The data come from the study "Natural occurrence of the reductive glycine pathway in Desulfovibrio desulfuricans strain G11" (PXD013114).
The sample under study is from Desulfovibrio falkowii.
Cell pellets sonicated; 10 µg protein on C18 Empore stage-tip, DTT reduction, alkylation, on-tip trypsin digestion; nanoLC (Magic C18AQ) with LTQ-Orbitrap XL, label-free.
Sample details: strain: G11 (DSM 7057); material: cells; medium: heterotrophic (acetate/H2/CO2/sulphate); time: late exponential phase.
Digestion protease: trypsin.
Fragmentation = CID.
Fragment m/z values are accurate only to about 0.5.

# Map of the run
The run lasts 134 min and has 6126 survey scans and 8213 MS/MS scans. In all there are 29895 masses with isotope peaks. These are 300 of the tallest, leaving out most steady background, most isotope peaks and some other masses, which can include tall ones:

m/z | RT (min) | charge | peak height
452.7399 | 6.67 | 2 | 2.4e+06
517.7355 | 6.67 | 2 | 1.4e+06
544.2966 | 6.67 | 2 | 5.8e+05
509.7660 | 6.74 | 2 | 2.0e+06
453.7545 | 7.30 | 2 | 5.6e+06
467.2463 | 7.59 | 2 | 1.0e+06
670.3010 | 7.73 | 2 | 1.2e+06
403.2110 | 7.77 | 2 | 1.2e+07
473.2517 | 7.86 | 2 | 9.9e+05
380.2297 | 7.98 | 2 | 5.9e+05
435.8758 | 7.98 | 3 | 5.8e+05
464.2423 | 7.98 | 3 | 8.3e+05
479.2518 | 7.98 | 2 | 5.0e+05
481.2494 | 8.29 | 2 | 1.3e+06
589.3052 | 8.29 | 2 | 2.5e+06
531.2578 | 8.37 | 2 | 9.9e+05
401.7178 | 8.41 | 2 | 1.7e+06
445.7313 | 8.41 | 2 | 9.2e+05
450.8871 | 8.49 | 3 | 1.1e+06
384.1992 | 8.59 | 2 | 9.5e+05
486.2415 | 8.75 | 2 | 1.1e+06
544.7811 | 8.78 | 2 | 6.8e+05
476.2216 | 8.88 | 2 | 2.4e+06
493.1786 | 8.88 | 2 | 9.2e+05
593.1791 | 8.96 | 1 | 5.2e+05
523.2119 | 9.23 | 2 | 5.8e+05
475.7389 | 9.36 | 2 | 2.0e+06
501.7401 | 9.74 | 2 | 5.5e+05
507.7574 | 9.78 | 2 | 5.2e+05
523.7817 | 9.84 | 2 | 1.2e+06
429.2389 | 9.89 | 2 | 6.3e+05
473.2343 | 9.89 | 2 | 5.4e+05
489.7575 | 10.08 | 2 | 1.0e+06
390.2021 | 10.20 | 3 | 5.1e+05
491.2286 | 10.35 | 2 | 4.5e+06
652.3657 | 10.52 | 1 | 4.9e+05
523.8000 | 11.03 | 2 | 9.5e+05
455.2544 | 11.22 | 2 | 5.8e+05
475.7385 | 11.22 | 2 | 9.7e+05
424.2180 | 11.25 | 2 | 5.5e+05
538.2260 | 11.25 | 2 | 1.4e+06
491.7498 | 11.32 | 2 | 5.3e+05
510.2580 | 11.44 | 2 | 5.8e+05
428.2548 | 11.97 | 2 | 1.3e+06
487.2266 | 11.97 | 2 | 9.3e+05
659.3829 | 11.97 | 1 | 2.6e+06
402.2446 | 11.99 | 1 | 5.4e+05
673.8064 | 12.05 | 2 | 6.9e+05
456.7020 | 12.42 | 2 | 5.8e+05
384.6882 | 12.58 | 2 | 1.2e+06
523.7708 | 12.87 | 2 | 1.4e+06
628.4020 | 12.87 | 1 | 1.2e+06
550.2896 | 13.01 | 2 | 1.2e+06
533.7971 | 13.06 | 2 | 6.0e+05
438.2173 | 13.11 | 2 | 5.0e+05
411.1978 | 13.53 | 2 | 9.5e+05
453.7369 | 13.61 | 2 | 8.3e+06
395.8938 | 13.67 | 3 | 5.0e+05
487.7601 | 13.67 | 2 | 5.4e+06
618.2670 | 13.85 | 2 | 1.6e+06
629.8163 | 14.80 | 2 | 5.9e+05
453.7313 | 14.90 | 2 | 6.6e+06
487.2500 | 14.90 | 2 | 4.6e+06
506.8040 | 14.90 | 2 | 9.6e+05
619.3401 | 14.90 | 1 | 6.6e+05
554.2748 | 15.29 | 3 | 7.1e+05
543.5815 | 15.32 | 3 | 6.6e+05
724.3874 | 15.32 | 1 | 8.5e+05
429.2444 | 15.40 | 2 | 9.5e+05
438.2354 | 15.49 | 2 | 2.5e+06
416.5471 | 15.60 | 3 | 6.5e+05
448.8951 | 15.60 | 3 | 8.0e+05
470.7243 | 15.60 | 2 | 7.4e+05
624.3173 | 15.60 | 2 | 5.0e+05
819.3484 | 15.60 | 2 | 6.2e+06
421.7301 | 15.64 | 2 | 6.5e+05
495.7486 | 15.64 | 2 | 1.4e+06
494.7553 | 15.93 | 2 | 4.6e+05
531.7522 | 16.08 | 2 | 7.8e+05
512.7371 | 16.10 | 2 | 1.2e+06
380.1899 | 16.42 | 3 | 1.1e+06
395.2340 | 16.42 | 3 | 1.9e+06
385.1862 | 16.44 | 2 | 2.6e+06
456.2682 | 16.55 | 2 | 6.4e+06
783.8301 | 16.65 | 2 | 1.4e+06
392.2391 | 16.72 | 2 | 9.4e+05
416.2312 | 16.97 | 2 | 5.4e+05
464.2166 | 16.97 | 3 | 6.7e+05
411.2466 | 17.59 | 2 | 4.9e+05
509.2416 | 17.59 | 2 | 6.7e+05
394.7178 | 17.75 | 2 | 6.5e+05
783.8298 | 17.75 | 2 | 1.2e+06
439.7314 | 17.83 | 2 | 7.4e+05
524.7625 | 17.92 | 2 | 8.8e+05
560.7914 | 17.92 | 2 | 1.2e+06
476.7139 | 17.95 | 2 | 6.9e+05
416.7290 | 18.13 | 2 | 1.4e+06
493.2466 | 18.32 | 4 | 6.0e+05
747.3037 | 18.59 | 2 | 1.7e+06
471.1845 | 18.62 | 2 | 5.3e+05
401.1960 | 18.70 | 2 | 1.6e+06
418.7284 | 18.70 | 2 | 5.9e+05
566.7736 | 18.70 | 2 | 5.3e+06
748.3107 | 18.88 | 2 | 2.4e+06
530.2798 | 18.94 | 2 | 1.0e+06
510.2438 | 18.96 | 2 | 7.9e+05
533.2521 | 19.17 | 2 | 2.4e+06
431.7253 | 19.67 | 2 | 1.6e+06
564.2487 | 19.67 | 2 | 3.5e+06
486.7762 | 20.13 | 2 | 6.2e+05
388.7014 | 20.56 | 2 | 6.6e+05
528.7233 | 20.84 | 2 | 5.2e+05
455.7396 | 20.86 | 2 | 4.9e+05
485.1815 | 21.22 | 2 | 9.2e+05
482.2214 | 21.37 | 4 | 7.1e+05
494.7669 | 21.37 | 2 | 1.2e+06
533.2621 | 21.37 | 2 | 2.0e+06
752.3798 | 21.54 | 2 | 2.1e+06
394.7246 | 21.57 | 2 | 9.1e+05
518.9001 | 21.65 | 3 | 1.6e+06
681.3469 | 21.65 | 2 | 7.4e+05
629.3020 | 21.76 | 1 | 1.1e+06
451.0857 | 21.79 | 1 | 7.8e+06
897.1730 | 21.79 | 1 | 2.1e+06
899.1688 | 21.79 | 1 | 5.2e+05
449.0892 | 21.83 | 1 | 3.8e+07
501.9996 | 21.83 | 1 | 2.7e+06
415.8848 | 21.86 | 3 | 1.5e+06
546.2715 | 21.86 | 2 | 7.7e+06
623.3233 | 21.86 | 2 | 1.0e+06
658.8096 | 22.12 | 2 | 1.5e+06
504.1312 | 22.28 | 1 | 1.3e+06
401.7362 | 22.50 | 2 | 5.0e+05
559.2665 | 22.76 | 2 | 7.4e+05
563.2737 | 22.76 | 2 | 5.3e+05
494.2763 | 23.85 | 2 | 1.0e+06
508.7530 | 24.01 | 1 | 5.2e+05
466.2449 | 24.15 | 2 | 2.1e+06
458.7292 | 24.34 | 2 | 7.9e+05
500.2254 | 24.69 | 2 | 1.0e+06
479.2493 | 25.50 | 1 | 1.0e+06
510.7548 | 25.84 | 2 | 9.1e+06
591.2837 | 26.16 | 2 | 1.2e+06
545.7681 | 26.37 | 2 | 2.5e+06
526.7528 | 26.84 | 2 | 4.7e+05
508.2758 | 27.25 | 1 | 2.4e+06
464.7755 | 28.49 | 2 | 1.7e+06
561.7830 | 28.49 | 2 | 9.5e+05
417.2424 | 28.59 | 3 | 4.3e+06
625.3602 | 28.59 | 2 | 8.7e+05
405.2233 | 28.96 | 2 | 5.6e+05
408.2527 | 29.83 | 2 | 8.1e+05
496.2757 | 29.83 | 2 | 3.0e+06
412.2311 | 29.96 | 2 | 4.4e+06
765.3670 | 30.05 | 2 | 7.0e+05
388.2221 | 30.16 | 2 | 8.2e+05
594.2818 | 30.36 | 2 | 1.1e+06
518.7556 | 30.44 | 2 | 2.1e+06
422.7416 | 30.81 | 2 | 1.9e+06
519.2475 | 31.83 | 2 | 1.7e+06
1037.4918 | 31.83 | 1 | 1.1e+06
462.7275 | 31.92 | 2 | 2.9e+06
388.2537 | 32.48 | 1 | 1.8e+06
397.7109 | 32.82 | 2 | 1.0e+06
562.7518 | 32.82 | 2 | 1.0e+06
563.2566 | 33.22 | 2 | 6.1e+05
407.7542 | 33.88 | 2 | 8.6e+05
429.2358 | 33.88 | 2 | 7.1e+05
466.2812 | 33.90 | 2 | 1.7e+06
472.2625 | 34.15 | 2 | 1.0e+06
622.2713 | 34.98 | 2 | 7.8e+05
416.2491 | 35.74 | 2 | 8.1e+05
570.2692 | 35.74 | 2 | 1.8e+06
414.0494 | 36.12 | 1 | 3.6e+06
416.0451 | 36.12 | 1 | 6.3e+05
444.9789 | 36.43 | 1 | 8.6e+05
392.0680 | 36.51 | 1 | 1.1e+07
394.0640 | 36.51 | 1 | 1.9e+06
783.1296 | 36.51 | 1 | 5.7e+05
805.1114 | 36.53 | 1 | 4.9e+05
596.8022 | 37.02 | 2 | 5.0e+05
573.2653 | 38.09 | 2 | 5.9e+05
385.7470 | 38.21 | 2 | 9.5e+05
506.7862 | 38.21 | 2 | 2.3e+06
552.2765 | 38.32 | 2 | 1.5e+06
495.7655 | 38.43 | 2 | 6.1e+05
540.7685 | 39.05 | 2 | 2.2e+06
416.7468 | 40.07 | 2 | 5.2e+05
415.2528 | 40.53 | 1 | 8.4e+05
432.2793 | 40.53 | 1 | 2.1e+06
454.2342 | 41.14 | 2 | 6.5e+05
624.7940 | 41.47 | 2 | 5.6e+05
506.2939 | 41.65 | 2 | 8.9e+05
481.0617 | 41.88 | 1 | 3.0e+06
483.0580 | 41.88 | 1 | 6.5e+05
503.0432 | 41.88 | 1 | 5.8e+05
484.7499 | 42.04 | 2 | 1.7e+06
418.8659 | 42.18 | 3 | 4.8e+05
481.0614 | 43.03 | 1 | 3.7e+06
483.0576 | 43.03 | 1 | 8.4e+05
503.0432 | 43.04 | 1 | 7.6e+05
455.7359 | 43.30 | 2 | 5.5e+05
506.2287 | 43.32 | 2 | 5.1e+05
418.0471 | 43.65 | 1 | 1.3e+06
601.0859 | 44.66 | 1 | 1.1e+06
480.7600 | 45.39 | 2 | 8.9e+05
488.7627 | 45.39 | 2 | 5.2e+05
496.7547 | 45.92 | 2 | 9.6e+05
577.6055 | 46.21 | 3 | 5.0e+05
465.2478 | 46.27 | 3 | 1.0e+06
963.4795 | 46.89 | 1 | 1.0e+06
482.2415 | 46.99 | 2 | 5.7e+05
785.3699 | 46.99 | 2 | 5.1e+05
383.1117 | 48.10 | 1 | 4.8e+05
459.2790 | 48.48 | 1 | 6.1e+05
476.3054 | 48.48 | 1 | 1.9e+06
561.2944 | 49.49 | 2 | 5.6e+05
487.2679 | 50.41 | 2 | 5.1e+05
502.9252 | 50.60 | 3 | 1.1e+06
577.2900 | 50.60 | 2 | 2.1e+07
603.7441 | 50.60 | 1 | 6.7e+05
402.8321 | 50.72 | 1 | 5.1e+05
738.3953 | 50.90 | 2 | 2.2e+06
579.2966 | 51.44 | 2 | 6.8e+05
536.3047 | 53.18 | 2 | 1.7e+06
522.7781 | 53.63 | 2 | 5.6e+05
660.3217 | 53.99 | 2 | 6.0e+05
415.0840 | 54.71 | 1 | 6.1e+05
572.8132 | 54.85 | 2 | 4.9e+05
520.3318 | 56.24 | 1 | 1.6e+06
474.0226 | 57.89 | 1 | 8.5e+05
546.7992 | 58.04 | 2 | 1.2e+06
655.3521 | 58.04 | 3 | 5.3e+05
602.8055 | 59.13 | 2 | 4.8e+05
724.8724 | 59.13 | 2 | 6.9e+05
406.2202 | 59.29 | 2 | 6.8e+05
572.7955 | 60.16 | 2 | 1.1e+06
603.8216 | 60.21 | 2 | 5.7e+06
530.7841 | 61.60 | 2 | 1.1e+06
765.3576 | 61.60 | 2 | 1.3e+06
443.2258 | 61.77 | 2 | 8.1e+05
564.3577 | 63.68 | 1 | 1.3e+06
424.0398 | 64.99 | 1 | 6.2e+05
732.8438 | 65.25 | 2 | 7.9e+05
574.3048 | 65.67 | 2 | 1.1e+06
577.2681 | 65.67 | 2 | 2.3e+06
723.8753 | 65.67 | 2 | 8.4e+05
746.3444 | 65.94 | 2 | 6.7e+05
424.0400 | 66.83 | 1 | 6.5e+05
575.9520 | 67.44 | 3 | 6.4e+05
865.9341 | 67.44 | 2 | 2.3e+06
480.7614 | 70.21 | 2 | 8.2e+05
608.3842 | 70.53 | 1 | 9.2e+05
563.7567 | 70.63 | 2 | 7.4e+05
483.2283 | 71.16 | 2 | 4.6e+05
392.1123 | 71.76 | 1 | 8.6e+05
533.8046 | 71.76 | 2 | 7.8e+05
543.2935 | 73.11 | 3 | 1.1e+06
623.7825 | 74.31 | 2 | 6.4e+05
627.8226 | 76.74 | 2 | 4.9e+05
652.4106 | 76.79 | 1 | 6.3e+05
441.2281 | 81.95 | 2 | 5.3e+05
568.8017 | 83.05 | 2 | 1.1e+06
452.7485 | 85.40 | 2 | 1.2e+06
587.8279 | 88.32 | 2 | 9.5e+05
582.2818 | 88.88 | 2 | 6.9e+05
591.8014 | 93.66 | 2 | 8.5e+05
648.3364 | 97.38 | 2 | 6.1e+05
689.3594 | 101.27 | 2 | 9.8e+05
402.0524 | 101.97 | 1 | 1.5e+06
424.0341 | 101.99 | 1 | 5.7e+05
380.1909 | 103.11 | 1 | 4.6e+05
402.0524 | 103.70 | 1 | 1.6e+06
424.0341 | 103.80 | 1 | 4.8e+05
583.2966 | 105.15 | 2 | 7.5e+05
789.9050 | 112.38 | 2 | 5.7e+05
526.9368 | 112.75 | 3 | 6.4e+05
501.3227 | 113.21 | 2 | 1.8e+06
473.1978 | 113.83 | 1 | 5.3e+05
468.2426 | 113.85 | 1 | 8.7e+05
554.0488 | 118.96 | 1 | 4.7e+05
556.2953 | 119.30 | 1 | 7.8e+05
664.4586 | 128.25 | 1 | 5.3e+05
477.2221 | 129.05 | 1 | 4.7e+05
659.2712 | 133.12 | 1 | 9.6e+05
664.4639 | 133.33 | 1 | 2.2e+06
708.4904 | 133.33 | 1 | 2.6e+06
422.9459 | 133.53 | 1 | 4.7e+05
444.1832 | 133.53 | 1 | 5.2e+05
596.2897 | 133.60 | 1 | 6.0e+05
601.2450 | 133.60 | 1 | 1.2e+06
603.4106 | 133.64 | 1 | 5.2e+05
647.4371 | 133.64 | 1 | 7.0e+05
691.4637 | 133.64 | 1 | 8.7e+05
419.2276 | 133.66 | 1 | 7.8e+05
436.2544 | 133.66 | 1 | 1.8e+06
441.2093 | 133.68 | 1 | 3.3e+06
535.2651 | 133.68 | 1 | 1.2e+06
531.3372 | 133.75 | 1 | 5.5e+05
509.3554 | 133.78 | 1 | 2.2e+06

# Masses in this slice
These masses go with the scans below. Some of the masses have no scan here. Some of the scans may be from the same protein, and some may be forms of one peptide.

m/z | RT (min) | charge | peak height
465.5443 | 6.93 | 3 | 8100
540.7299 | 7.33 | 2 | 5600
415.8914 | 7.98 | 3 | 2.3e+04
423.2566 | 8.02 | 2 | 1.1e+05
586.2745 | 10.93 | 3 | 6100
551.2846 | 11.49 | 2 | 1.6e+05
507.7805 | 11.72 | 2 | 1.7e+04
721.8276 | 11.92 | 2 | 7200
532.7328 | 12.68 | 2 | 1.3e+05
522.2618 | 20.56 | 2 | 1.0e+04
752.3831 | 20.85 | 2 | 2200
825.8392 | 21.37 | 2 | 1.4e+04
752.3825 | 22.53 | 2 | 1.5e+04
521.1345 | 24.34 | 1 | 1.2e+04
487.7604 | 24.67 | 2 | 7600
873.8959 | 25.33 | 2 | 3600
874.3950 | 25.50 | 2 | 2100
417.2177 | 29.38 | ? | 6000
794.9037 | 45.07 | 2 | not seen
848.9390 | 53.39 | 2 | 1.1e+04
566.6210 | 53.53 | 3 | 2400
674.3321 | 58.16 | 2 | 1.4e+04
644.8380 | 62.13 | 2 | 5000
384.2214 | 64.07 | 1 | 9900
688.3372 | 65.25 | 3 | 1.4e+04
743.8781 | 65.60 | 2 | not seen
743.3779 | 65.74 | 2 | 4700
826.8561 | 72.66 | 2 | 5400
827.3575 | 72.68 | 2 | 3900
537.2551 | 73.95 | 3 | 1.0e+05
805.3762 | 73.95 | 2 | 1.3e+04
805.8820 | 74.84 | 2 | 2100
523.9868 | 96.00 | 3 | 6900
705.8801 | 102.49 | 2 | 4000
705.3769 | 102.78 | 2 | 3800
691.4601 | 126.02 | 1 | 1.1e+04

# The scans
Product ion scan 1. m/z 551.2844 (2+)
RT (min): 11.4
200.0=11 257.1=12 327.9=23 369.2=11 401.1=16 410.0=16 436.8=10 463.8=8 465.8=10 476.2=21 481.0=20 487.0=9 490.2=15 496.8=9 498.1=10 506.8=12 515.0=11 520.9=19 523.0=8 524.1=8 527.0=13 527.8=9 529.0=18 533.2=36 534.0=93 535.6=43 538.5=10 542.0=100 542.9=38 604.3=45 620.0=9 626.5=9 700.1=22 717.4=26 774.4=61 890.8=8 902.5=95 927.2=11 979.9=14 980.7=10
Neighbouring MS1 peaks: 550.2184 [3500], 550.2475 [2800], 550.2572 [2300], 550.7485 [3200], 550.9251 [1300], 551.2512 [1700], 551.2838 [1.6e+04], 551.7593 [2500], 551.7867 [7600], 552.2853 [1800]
Interpreted peaks:
b2	200.0
b3	257.1
y4	476.2
prec-H2O++	542.0
y5	604.3
y6	717.4
y7	774.4
y9	902.5
Match: AQGAGIQTAER 99%

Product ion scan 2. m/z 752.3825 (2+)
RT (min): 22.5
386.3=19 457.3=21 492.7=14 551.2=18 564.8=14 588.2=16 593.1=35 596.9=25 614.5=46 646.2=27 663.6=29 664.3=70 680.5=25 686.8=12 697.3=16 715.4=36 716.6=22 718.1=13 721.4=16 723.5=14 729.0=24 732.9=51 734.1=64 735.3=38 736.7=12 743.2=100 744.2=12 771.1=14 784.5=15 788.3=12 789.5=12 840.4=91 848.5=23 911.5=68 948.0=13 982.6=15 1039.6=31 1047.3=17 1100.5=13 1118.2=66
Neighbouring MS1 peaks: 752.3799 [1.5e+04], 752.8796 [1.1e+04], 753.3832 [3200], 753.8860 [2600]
Interpreted peaks:
y3	386.3
y4	457.3
b6	593.1
y13++	614.5
b7	664.3
prec-H2O++	743.2
y8	840.4
b9	848.5
y9	911.5
y10	982.6
y11	1039.6
b12-H2O	1100.5
Match: IYTSGAASPAQAPNR 99%

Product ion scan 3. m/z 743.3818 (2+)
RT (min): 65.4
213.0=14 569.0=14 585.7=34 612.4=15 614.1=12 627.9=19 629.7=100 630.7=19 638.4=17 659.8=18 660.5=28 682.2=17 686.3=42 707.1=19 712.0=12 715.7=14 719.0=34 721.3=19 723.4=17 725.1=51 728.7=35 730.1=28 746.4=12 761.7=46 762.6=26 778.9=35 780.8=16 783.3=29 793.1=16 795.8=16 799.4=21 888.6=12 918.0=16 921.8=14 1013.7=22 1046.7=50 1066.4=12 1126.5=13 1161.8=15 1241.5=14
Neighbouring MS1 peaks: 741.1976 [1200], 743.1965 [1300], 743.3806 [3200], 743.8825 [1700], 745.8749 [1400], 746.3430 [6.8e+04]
Interpreted peaks:
y12++	629.7
y6	660.5
b8-H2O	721.3
y10	1046.7
y11	1161.8
Match: VGAPDEAVSLGDTVR 90%

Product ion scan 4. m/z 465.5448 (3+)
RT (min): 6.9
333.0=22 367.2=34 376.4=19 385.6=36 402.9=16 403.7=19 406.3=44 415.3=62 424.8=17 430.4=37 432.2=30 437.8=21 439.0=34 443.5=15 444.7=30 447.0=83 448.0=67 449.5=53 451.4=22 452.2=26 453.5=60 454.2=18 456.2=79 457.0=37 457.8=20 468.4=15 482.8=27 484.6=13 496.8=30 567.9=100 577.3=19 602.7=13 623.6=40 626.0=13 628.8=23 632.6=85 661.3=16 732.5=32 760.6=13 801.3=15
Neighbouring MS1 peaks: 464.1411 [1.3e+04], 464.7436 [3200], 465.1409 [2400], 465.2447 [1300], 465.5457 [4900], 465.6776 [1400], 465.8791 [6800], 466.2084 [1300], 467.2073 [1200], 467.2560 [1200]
Interpreted peaks:
y8++	385.6
y9++	454.2
y11++	567.9
y12++	632.6
Match: MENNHPNTPAGGR 90%

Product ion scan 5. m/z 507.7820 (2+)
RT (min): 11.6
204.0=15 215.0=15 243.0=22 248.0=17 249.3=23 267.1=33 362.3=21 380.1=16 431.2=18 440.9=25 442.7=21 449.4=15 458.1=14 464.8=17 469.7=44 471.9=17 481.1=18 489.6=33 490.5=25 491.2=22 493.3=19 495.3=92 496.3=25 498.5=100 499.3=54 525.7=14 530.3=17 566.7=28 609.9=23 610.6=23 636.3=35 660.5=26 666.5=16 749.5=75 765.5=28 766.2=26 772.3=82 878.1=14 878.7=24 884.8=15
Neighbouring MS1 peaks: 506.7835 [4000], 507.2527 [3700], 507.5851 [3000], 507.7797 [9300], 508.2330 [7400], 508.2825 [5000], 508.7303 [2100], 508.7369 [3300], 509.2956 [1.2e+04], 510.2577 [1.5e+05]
Interpreted peaks:
y2	204.0
a2	215.0
b2	243.0
y4	431.2
prec-H2O++	498.5
y5	530.3
y8	772.3
Match: LENGAVVQGK 90%

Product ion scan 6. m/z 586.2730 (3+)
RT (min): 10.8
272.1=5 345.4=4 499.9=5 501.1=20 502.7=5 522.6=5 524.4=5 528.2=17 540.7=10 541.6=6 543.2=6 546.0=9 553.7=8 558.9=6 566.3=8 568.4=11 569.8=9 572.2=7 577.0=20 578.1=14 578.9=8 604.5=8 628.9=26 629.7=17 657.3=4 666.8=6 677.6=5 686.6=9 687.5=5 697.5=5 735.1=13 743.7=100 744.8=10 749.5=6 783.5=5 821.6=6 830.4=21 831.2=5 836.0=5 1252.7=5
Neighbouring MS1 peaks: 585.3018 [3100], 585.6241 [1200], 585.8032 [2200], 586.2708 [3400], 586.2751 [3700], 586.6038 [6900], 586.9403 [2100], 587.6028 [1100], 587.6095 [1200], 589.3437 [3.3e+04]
Interpreted peaks:
b2	272.1
b4	501.1
y11++	528.2
y5-H2O	568.4
y13++	628.9
y14++	686.6
y7-NH3	697.5
y15++	743.7
y16-H2O++	821.6
y16++	830.4
Match: PC[Propionamide]NDTTGPEGAGPRTGR 90%

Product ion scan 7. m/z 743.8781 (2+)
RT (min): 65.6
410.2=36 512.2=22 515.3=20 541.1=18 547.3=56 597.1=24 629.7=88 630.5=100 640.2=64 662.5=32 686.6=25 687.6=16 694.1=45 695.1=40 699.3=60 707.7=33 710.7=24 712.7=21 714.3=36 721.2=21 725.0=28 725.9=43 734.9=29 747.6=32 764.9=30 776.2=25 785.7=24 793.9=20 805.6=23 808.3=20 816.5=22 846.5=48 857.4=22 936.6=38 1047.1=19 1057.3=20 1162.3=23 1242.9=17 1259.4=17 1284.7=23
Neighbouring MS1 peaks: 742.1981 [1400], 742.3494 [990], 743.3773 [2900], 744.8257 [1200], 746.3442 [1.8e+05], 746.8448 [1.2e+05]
Interpreted peaks:
y5	547.3
y12++	629.7
b7	640.2
y14++	694.1
y7	747.6
b9-H2O	808.3
y8	846.5
Match: VGAPDEAVSLGDTVR at M+1 65% / something else 35%

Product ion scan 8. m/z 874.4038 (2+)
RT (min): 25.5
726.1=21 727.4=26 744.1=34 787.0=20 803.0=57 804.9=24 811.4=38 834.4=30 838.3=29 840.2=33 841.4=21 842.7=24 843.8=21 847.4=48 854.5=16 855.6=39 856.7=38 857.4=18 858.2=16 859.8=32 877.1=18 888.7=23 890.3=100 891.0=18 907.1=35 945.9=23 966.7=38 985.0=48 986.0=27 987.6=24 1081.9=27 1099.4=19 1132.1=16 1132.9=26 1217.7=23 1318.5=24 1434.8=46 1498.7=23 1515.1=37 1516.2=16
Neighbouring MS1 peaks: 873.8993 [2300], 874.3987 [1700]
Interpreted peaks:
b8-H2O	726.1
b8	744.1
y15++	803.0
y16++	838.3
b9	857.4
y8	890.3
b11	1099.4
y12	1318.5
b15-NH3	1498.7
Match: AANGDSVEIQNTDAEGR at M+1 98%

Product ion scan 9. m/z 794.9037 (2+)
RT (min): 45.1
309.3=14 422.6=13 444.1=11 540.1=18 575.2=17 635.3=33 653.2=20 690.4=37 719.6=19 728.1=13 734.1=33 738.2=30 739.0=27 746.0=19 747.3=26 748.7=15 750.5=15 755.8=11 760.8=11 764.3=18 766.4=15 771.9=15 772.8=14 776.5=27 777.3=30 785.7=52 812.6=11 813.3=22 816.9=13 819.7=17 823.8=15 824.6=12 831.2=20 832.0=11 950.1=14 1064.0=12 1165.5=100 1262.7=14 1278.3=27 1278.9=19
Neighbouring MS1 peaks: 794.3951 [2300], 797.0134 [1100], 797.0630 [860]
Interpreted peaks:
y5	575.2
b6-H2O	635.3
b6	653.2
y6	690.4
y14++	738.2
y7	747.3
prec-H2O++	785.7
y11	1165.5
y12	1278.3
Match: IPVLTETSGDGSQQR at M+1 99%

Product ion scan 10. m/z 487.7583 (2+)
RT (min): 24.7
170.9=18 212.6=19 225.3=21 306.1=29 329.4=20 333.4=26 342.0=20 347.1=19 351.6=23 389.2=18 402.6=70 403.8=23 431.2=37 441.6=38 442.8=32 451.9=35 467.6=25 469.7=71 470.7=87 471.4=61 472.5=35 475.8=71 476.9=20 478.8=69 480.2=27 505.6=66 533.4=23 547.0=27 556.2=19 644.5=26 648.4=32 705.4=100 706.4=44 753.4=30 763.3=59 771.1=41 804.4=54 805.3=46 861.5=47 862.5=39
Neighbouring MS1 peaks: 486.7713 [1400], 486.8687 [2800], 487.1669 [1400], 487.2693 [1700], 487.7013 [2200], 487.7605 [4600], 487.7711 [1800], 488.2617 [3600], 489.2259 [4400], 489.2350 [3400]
Interpreted peaks:
y3	333.4
y9++	431.2
prec-H2O++	478.8
y5	533.4
y6	648.4
y7	705.4
y7 M+1	706.4
b8-H2O	753.4
y8	804.4
y9	861.5
Match: LGVGDTVEGK 99%

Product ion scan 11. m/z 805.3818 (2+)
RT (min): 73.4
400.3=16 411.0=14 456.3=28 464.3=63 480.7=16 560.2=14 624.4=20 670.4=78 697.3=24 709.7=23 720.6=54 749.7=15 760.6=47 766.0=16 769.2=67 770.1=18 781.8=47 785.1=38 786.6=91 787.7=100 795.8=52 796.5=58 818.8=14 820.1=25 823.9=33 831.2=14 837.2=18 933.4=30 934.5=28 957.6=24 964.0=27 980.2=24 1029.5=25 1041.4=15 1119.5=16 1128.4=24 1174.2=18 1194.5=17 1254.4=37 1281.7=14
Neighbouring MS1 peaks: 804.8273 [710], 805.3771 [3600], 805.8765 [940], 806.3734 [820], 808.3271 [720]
Interpreted peaks:
y14++	720.6
y8	933.4
y12	1281.7
Match: GLTGGFGSHSVC[Propionamide]GGFR 90%

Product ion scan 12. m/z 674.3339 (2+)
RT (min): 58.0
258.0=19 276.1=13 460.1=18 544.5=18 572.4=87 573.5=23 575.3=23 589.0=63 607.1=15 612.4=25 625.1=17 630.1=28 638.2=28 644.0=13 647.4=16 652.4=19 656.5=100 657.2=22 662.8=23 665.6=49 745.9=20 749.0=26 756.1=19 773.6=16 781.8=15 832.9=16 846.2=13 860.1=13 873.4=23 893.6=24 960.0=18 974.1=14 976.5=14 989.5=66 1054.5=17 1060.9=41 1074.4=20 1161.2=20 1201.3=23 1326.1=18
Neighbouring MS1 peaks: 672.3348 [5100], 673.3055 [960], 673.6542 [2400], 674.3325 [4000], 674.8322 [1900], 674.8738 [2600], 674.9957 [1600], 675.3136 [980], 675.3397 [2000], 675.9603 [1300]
Interpreted peaks:
y2	276.1
y4 or a5	460.1
y11-H2O++	572.4
y5	575.3
y12++	625.1
prec-H2O++	665.6
b8	773.6
y9	989.5
b11-H2O	1054.5
y10	1060.9
Match: VSTAEDGLDAIEK 99%

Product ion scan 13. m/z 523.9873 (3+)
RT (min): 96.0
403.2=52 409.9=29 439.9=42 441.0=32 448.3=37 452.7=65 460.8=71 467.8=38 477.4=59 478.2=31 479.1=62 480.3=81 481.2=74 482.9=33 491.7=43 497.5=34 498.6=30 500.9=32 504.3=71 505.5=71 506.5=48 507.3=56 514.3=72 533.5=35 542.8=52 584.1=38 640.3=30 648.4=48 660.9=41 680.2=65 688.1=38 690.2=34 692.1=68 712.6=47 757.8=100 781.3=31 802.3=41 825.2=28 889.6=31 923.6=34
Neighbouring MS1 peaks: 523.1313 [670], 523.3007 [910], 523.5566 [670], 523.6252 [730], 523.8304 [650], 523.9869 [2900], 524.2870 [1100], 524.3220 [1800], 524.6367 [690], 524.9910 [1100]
Interpreted peaks: none made
Match: unidentified

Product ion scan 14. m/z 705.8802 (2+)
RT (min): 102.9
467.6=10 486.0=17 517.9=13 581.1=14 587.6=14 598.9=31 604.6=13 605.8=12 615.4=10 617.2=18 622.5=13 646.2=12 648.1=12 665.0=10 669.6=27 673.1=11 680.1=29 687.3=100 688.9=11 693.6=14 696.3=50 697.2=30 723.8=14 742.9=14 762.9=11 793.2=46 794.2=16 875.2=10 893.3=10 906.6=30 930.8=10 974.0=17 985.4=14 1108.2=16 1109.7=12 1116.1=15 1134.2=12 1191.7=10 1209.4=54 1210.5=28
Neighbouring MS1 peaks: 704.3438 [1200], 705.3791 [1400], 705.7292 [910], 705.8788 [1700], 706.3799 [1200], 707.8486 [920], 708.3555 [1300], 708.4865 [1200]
Interpreted peaks:
b6	617.2
y5	646.2
prec-H2O++	696.3
y6	793.2
y6 M+1	794.2
b8-H2O	875.2
b8	893.3
y10	1209.4
y10 M+1	1210.5
Match: TVTTTLFEQIEK at M+1 99%

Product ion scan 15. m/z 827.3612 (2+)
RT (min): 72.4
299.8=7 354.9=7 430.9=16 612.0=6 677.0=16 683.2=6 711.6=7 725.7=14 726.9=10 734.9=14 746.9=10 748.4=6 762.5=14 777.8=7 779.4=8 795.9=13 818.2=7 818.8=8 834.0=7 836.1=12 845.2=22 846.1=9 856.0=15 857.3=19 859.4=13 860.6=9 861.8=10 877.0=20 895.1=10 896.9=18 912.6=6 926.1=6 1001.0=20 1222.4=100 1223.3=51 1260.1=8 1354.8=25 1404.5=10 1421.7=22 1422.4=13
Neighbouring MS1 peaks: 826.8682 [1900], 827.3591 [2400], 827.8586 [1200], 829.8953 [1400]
Interpreted peaks: none made
Match: no reliable match

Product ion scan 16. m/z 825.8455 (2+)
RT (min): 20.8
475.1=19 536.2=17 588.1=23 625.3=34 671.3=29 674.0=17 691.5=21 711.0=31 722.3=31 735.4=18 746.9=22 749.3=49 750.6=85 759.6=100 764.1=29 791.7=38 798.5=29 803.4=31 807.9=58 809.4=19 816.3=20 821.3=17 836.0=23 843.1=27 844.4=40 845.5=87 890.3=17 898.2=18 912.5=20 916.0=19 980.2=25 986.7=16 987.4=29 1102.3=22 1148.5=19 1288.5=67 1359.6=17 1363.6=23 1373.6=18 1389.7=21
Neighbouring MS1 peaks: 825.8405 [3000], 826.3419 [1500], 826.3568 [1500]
Interpreted peaks:
a4	475.1
b6	671.3
y7	735.4
b7	845.5
b8-H2O	898.2
y9	980.2
b9	987.4
b10	1102.3
y11	1148.5
b12	1288.5
y13	1363.6
b13	1389.7
Match: RMNTPAC[Propionamide]AADDATEN 99%

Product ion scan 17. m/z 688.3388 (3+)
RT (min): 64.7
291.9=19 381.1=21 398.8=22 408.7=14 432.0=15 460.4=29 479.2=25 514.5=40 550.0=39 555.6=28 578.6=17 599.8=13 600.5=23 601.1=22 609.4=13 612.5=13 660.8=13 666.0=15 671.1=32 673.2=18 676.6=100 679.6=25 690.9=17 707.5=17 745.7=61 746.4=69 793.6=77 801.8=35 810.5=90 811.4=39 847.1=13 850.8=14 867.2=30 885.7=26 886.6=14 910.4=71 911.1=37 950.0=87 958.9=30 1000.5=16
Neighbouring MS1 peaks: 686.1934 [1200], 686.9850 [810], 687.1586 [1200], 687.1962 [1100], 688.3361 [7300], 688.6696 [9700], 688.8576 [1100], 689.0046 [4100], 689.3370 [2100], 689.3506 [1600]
Interpreted peaks:
y4	460.4
y9++	514.5
y10++	550.0
y15+++	578.6
y11++	600.5
b11-H2O++	609.4
y13++	745.7
y14++	810.5
y15++	867.2
y16++	910.4
b17-H2O++	950.0
b17++ or y17-H2O++	958.9
Match: QDSIEQYTAAQRPDLAEK 99%

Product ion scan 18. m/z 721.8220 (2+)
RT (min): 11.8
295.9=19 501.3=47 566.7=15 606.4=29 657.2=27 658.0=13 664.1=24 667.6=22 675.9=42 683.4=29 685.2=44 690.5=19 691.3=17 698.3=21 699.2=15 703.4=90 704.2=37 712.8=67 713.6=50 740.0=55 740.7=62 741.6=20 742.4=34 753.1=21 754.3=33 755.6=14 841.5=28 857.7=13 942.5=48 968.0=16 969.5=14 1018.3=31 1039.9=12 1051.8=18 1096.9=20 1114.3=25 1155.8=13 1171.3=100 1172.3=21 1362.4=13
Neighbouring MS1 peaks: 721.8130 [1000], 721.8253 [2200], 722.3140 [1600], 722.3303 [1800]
Interpreted peaks:
b4	501.3
y7	683.4
b6-H2O	685.2
b6	703.4
b6 M+1	704.2
prec-H2O++	712.8
y8	740.7
y8 M+1	741.6
b7-H2O	742.4
y9	841.5
y10	942.5
b9-NH3	969.5
b11	1114.3
b12 or y12	1171.3
Match: PC[Propionamide]NDTTGPEGAGPR 99%

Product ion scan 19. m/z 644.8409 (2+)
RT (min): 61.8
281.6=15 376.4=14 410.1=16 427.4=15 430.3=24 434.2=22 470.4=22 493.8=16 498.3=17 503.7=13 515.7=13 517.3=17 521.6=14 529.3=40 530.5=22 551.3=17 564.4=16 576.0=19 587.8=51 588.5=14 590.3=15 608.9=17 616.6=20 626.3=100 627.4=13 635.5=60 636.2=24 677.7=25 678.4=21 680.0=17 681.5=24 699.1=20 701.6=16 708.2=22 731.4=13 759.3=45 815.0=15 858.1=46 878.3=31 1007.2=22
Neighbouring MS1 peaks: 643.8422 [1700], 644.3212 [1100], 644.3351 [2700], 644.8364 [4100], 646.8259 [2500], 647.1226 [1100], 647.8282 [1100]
Interpreted peaks:
b4	410.1
y4	430.3
y9++	503.7
y5	529.3
y11++	608.9
prec-H2O++	635.5
y7	731.4
b7	759.3
y8	878.3
Match: APIQFSDVPASR at M+1 99%

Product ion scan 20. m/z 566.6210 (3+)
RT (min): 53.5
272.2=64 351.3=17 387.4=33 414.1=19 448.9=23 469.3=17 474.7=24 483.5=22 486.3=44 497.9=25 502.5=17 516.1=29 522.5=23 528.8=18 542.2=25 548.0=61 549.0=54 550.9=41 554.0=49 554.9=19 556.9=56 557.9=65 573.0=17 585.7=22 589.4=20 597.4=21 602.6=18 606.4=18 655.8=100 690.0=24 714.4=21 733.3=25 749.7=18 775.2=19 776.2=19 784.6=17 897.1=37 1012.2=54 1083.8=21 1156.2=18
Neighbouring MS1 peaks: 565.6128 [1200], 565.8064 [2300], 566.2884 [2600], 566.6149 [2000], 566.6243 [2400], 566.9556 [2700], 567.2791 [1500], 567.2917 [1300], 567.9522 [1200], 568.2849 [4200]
Interpreted peaks:
y2	272.2
y3	387.4
y4-NH3	469.3
y4	486.3
b11-H2O++	497.9
b12++	542.2
y5-NH3 or b13-H2O++	597.4
b13++	606.4
b14++	655.8
y14++	714.4
b9	784.6
Match: VAVSSEGPGLDAQVDPR at M+1 99%

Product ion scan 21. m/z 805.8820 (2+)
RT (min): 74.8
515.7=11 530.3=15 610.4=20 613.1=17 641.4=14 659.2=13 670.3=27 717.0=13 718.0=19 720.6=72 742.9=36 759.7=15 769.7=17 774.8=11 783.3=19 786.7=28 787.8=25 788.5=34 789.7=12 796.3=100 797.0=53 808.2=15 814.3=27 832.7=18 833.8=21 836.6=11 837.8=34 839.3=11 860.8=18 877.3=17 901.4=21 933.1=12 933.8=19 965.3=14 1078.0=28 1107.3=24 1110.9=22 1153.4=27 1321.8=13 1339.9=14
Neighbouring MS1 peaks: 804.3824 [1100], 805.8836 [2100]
Interpreted peaks:
y5	610.4
y11++	613.1
y12++	641.4
b8-H2O	659.2
y14++	720.6
b9	814.3
b10	901.4
Match: GLTGGFGSHSVC[Propionamide]GGFR at M+1 99%

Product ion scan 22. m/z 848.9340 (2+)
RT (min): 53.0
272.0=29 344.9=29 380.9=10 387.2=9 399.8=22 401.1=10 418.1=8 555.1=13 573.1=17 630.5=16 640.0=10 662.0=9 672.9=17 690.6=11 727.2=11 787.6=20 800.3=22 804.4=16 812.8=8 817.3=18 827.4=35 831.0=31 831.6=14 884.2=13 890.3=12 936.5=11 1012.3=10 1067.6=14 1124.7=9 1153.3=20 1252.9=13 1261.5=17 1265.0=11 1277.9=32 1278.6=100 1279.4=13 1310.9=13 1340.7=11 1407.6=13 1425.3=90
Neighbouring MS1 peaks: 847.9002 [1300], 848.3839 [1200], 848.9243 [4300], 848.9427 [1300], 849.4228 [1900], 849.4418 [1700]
Interpreted peaks:
y2	272.0
y3	387.2
b6-H2O	555.1
b6	573.1
b8	727.2
y7	800.3
b11	1012.3
y10	1067.6
y13	1340.7
b15-H2O	1407.6
b15	1425.3
Match: VAVSSEGPGLDAQVDPR 90%

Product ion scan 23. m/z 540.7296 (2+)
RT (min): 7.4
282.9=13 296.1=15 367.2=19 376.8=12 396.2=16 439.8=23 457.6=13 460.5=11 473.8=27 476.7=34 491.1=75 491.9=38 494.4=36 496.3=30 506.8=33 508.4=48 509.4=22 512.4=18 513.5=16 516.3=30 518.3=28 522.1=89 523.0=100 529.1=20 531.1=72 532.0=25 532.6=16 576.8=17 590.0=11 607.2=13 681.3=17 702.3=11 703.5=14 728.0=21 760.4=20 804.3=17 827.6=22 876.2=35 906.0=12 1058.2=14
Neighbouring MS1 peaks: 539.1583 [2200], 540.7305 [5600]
Interpreted peaks:
y9++	512.4
b6-NH3	590.0
b6	607.2
y7	702.3
b8-NH3	760.4
y8	876.2
Match: GM[Oxidation]C[Propionamide]GGNAVER 90%

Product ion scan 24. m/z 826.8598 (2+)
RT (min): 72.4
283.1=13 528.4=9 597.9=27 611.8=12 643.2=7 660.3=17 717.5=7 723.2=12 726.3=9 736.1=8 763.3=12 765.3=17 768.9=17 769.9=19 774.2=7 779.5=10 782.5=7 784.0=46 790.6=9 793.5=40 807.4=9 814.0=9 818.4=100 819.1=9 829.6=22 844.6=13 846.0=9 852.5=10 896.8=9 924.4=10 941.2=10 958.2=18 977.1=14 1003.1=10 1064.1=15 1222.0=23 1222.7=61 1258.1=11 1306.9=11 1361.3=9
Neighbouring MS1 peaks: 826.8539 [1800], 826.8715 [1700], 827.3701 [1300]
Interpreted peaks:
b3-NH3	283.1
y11++	611.8
y6	723.2
y11	1222.7
Match: GQNMPGMDVAQEYGR 90%

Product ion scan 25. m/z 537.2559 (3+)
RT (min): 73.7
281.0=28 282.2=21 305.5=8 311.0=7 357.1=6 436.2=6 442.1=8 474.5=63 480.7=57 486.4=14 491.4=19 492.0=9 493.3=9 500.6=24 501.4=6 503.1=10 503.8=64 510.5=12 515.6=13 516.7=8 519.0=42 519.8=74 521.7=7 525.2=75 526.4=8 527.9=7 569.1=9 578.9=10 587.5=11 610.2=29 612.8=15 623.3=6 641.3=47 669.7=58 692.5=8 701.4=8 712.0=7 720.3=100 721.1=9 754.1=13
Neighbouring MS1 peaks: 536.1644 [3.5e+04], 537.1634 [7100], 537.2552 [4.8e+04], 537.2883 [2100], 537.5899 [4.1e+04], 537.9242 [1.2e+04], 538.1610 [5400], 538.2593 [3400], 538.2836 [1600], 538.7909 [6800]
Interpreted peaks:
y4	436.2
y14+++	480.7
b11-H2O++	492.0
b12-H2O++	578.9
y5	610.2
y11++	612.8
y12++	641.3
y13++	669.7
y14++	720.3
Match: GLTGGFGSHSVC[Propionamide]GGFR 90%

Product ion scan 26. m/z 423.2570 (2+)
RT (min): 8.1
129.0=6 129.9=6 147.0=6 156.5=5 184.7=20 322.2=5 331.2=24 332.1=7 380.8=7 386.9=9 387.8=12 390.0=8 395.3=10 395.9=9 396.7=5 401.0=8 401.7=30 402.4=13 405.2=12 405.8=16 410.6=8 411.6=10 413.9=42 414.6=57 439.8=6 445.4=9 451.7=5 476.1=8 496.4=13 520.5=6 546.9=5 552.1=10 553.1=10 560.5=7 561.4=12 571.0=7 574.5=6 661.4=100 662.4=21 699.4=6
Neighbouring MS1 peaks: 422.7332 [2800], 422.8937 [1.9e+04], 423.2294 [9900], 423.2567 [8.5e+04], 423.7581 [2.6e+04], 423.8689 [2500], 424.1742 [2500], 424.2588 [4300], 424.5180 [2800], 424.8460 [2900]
Interpreted peaks:
y1	147.0
y6++	331.2
y7++	387.8
prec-H2O++	414.6
y4	445.4
y5	574.5
y6	661.4
y6 M+1	662.4
b7	699.4
Match: ALSEAVKK 99%

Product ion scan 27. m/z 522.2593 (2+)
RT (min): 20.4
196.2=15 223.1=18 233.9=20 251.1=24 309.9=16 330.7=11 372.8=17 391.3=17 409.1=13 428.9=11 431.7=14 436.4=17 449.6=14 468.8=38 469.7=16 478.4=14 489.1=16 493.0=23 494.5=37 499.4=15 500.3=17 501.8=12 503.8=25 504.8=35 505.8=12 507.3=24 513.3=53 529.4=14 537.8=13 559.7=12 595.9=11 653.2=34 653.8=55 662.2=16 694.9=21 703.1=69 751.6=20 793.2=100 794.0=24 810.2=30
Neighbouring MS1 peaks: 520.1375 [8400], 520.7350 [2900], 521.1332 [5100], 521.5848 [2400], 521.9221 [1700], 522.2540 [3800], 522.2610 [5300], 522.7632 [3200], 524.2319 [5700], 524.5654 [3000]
Interpreted peaks:
a2	223.1
y2	233.9
b2	251.1
prec-H2O++	513.3
y6	662.2
y7	793.2
y7 M+1	794.0
b7	810.2
Match: HIMVVDDSK 90%

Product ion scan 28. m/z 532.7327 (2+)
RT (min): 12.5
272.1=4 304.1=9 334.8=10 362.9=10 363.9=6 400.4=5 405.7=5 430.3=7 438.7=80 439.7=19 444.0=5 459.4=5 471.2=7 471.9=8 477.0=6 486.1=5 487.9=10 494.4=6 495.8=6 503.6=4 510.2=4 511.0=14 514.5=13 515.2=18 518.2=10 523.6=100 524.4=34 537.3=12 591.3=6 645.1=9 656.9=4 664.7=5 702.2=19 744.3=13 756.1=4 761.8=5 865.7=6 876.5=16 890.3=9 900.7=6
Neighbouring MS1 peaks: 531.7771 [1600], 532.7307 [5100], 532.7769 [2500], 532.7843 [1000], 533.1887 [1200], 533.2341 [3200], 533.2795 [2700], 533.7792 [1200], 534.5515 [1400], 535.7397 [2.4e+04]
Compared with scan 23, the neutral mass is about 15.99 Da lighter. Shared peaks include that scan's y7 and y8. Moved by the same mass: that scan's b6 to 591.3.
Interpreted peaks:
y2	304.1
a3	334.8
b3	362.9
y8++	438.7
b5	477.0
prec-H2O++	523.6
b6	591.3
y6 or b7-NH3	645.1
y7	702.2
b8-NH3	744.3
y8	876.5
b9	890.3
Match: GMC[Propionamide]GGNAVER 99%

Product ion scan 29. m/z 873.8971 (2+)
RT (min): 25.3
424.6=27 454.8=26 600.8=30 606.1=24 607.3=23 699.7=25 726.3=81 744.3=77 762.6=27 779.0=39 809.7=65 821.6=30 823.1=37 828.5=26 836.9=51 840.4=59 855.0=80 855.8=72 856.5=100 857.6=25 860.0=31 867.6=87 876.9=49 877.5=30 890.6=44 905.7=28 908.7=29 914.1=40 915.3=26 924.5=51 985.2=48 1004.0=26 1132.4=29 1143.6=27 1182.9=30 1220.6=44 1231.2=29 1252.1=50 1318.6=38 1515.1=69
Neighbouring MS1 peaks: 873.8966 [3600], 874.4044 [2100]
Interpreted peaks:
b8-H2O	726.3
b8	744.3
y8	890.6
y10	1132.4
y12	1318.6
Match: AANGDSVEIQNTDAEGR 90%

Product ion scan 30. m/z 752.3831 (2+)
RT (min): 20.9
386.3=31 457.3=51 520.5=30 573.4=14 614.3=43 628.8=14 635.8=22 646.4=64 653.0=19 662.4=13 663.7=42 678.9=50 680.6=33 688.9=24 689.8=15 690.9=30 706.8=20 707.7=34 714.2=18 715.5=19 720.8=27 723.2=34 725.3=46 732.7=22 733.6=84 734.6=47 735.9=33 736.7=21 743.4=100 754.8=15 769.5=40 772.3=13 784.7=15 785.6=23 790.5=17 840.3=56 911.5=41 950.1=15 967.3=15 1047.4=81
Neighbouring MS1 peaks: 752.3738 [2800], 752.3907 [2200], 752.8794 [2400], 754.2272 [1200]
Same precursor as scan 2, but 2 min earlier. The peaks in common include scan 2's y3, y4, y8, y9 and y13++.
Interpreted peaks:
y3	386.3
y4	457.3
y11++	520.5
y13++	614.3
prec-H2O++	743.4
y8	840.3
y9	911.5
b11	1047.4
Match: IYTSGAASPAQAPNR 90%

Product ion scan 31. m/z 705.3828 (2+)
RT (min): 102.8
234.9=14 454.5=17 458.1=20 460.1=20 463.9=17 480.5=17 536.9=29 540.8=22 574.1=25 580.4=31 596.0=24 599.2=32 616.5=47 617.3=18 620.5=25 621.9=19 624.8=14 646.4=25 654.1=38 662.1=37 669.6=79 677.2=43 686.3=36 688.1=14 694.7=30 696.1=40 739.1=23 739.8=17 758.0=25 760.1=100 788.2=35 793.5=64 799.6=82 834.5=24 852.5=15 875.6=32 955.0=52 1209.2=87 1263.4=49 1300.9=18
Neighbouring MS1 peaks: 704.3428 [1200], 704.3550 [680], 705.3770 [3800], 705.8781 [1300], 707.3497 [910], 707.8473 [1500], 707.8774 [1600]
Interpreted peaks:
b6-H2O	599.2
b6	617.3
y5	646.4
prec-H2O++	696.1
y6	793.5
y10	1209.2
b11	1263.4
Match: TVTTTLFEQIEK 90%

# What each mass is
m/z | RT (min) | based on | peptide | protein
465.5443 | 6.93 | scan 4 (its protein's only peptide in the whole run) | MENNHPNTPAGGR | rsfS (rests on one peptide)
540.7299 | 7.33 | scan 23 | GM[Oxidation]C[Propionamide]GGNAVER | Uncharacterized protein (A0ABQ0EB80)
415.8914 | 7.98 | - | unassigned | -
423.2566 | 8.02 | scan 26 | ALSEAVKK | GatB/YqeY domain-containing protein (A0ABQ0E7U5)
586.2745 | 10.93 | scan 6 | PC[Propionamide]NDTTGPEGAGPRTGR | Uncharacterized protein (A0ABQ0EB80)
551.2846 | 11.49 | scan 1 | AQGAGIQTAER | NifB/NifX family molybdenum-iron cluster-binding protein (A0ABQ0E5B5)
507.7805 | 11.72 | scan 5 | LENGAVVQGK | 30S ribosomal protein S1 (A0ABQ0E7P6)
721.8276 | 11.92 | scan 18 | PC[Propionamide]NDTTGPEGAGPR | Uncharacterized protein (A0ABQ0EB80)
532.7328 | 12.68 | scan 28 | GMC[Propionamide]GGNAVER | Uncharacterized protein (A0ABQ0EB80)
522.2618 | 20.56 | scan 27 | HIMVVDDSK | Response regulator (A0ABQ0E732)
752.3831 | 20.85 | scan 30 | IYTSGAASPAQAPNR | NifB/NifX family molybdenum-iron cluster-binding protein (A0ABQ0E5B5)
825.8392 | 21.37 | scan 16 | RMNTPAC[Propionamide]AADDATEN | Uncharacterized protein (A0ABQ0EB80)
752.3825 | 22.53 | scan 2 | IYTSGAASPAQAPNR | NifB/NifX family molybdenum-iron cluster-binding protein (A0ABQ0E5B5)
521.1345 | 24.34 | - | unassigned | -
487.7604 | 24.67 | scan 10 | LGVGDTVEGK | 30S ribosomal protein S1 (A0ABQ0E7P6)
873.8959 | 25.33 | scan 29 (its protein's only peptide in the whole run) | AANGDSVEIQNTDAEGR | pepA (rests on one peptide)
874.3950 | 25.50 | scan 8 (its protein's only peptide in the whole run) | AANGDSVEIQNTDAEGR at M+1 | pepA (rests on one peptide)
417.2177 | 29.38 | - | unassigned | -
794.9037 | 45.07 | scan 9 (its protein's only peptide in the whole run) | IPVLTETSGDGSQQR at M+1 | dapF (rests on one peptide)
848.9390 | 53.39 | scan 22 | VAVSSEGPGLDAQVDPR | NifB/NifX family molybdenum-iron cluster-binding protein (A0ABQ0E5B5)
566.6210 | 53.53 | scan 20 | VAVSSEGPGLDAQVDPR at M+1 | NifB/NifX family molybdenum-iron cluster-binding protein (A0ABQ0E5B5)
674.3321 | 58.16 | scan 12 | VSTAEDGLDAIEK | Response regulator (A0ABQ0E732)
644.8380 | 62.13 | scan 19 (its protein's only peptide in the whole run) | APIQFSDVPASR at M+1 | rsfS (rests on one peptide)
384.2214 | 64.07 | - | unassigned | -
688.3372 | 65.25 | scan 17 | QDSIEQYTAAQRPDLAEK | GatB/YqeY domain-containing protein (A0ABQ0E7U5)
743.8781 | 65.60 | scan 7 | VGAPDEAVSLGDTVR at M+1 (uncertain) | 30S ribosomal protein S1 (A0ABQ0E7P6), if the peptide is right
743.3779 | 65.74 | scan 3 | VGAPDEAVSLGDTVR | 30S ribosomal protein S1 (A0ABQ0E7P6)
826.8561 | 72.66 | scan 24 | GQNMPGMDVAQEYGR | Uncharacterized protein (A0ABQ0EB80)
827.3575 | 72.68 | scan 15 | unassigned | -
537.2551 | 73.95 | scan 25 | GLTGGFGSHSVC[Propionamide]GGFR | -
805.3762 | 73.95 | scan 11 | GLTGGFGSHSVC[Propionamide]GGFR | -
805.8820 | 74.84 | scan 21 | GLTGGFGSHSVC[Propionamide]GGFR at M+1 | -
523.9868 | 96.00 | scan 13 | unassigned | -
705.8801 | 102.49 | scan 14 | TVTTTLFEQIEK at M+1 | GatB/YqeY domain-containing protein (A0ABQ0E7U5)
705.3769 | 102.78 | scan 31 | TVTTTLFEQIEK | GatB/YqeY domain-containing protein (A0ABQ0E7U5)
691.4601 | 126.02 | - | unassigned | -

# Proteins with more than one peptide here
- Scans 1, 2, 20, 22 and 30: 3 peptides of NifB/NifX family molybdenum-iron cluster-binding protein (Defa_03290, A0ABQ0E5B5). These scans cover residues 3-19, 48-58 and 102-116 of its 116 residues.
- Scans 3, 5 and 10: 3 peptides of 30S ribosomal protein S1 (Defa_11800, A0ABQ0E7P6). These scans cover residues 199-208, 239-253 and 288-297 of its 489 residues. Scan 7 may belong here too.
- Scans 4 and 19: 2 peptides of Ribosomal silencing factor RsfS (rsfS, A0ABQ0E9S8). These scans cover residues 1-25 of its 140 residues.
- Scans 6, 16, 18, 23, 24 and 28: 5 peptides of Uncharacterized protein (Defa_25180, A0ABQ0EB80). These scans cover residues 2-28, 47-61 and 75-89 of its 89 residues.
- Scans 12 and 27: 2 peptides of Response regulator (Defa_09550, A0ABQ0E732). These scans cover residues 4-12 and 29-41 of its 122 residues.
- Scans 14, 17, 26 and 31: 3 peptides of GatB/YqeY domain-containing protein (Defa_13260, A0ABQ0E7U5). These scans cover residues 2-13, 68-85 and 144-151 of its 155 residues.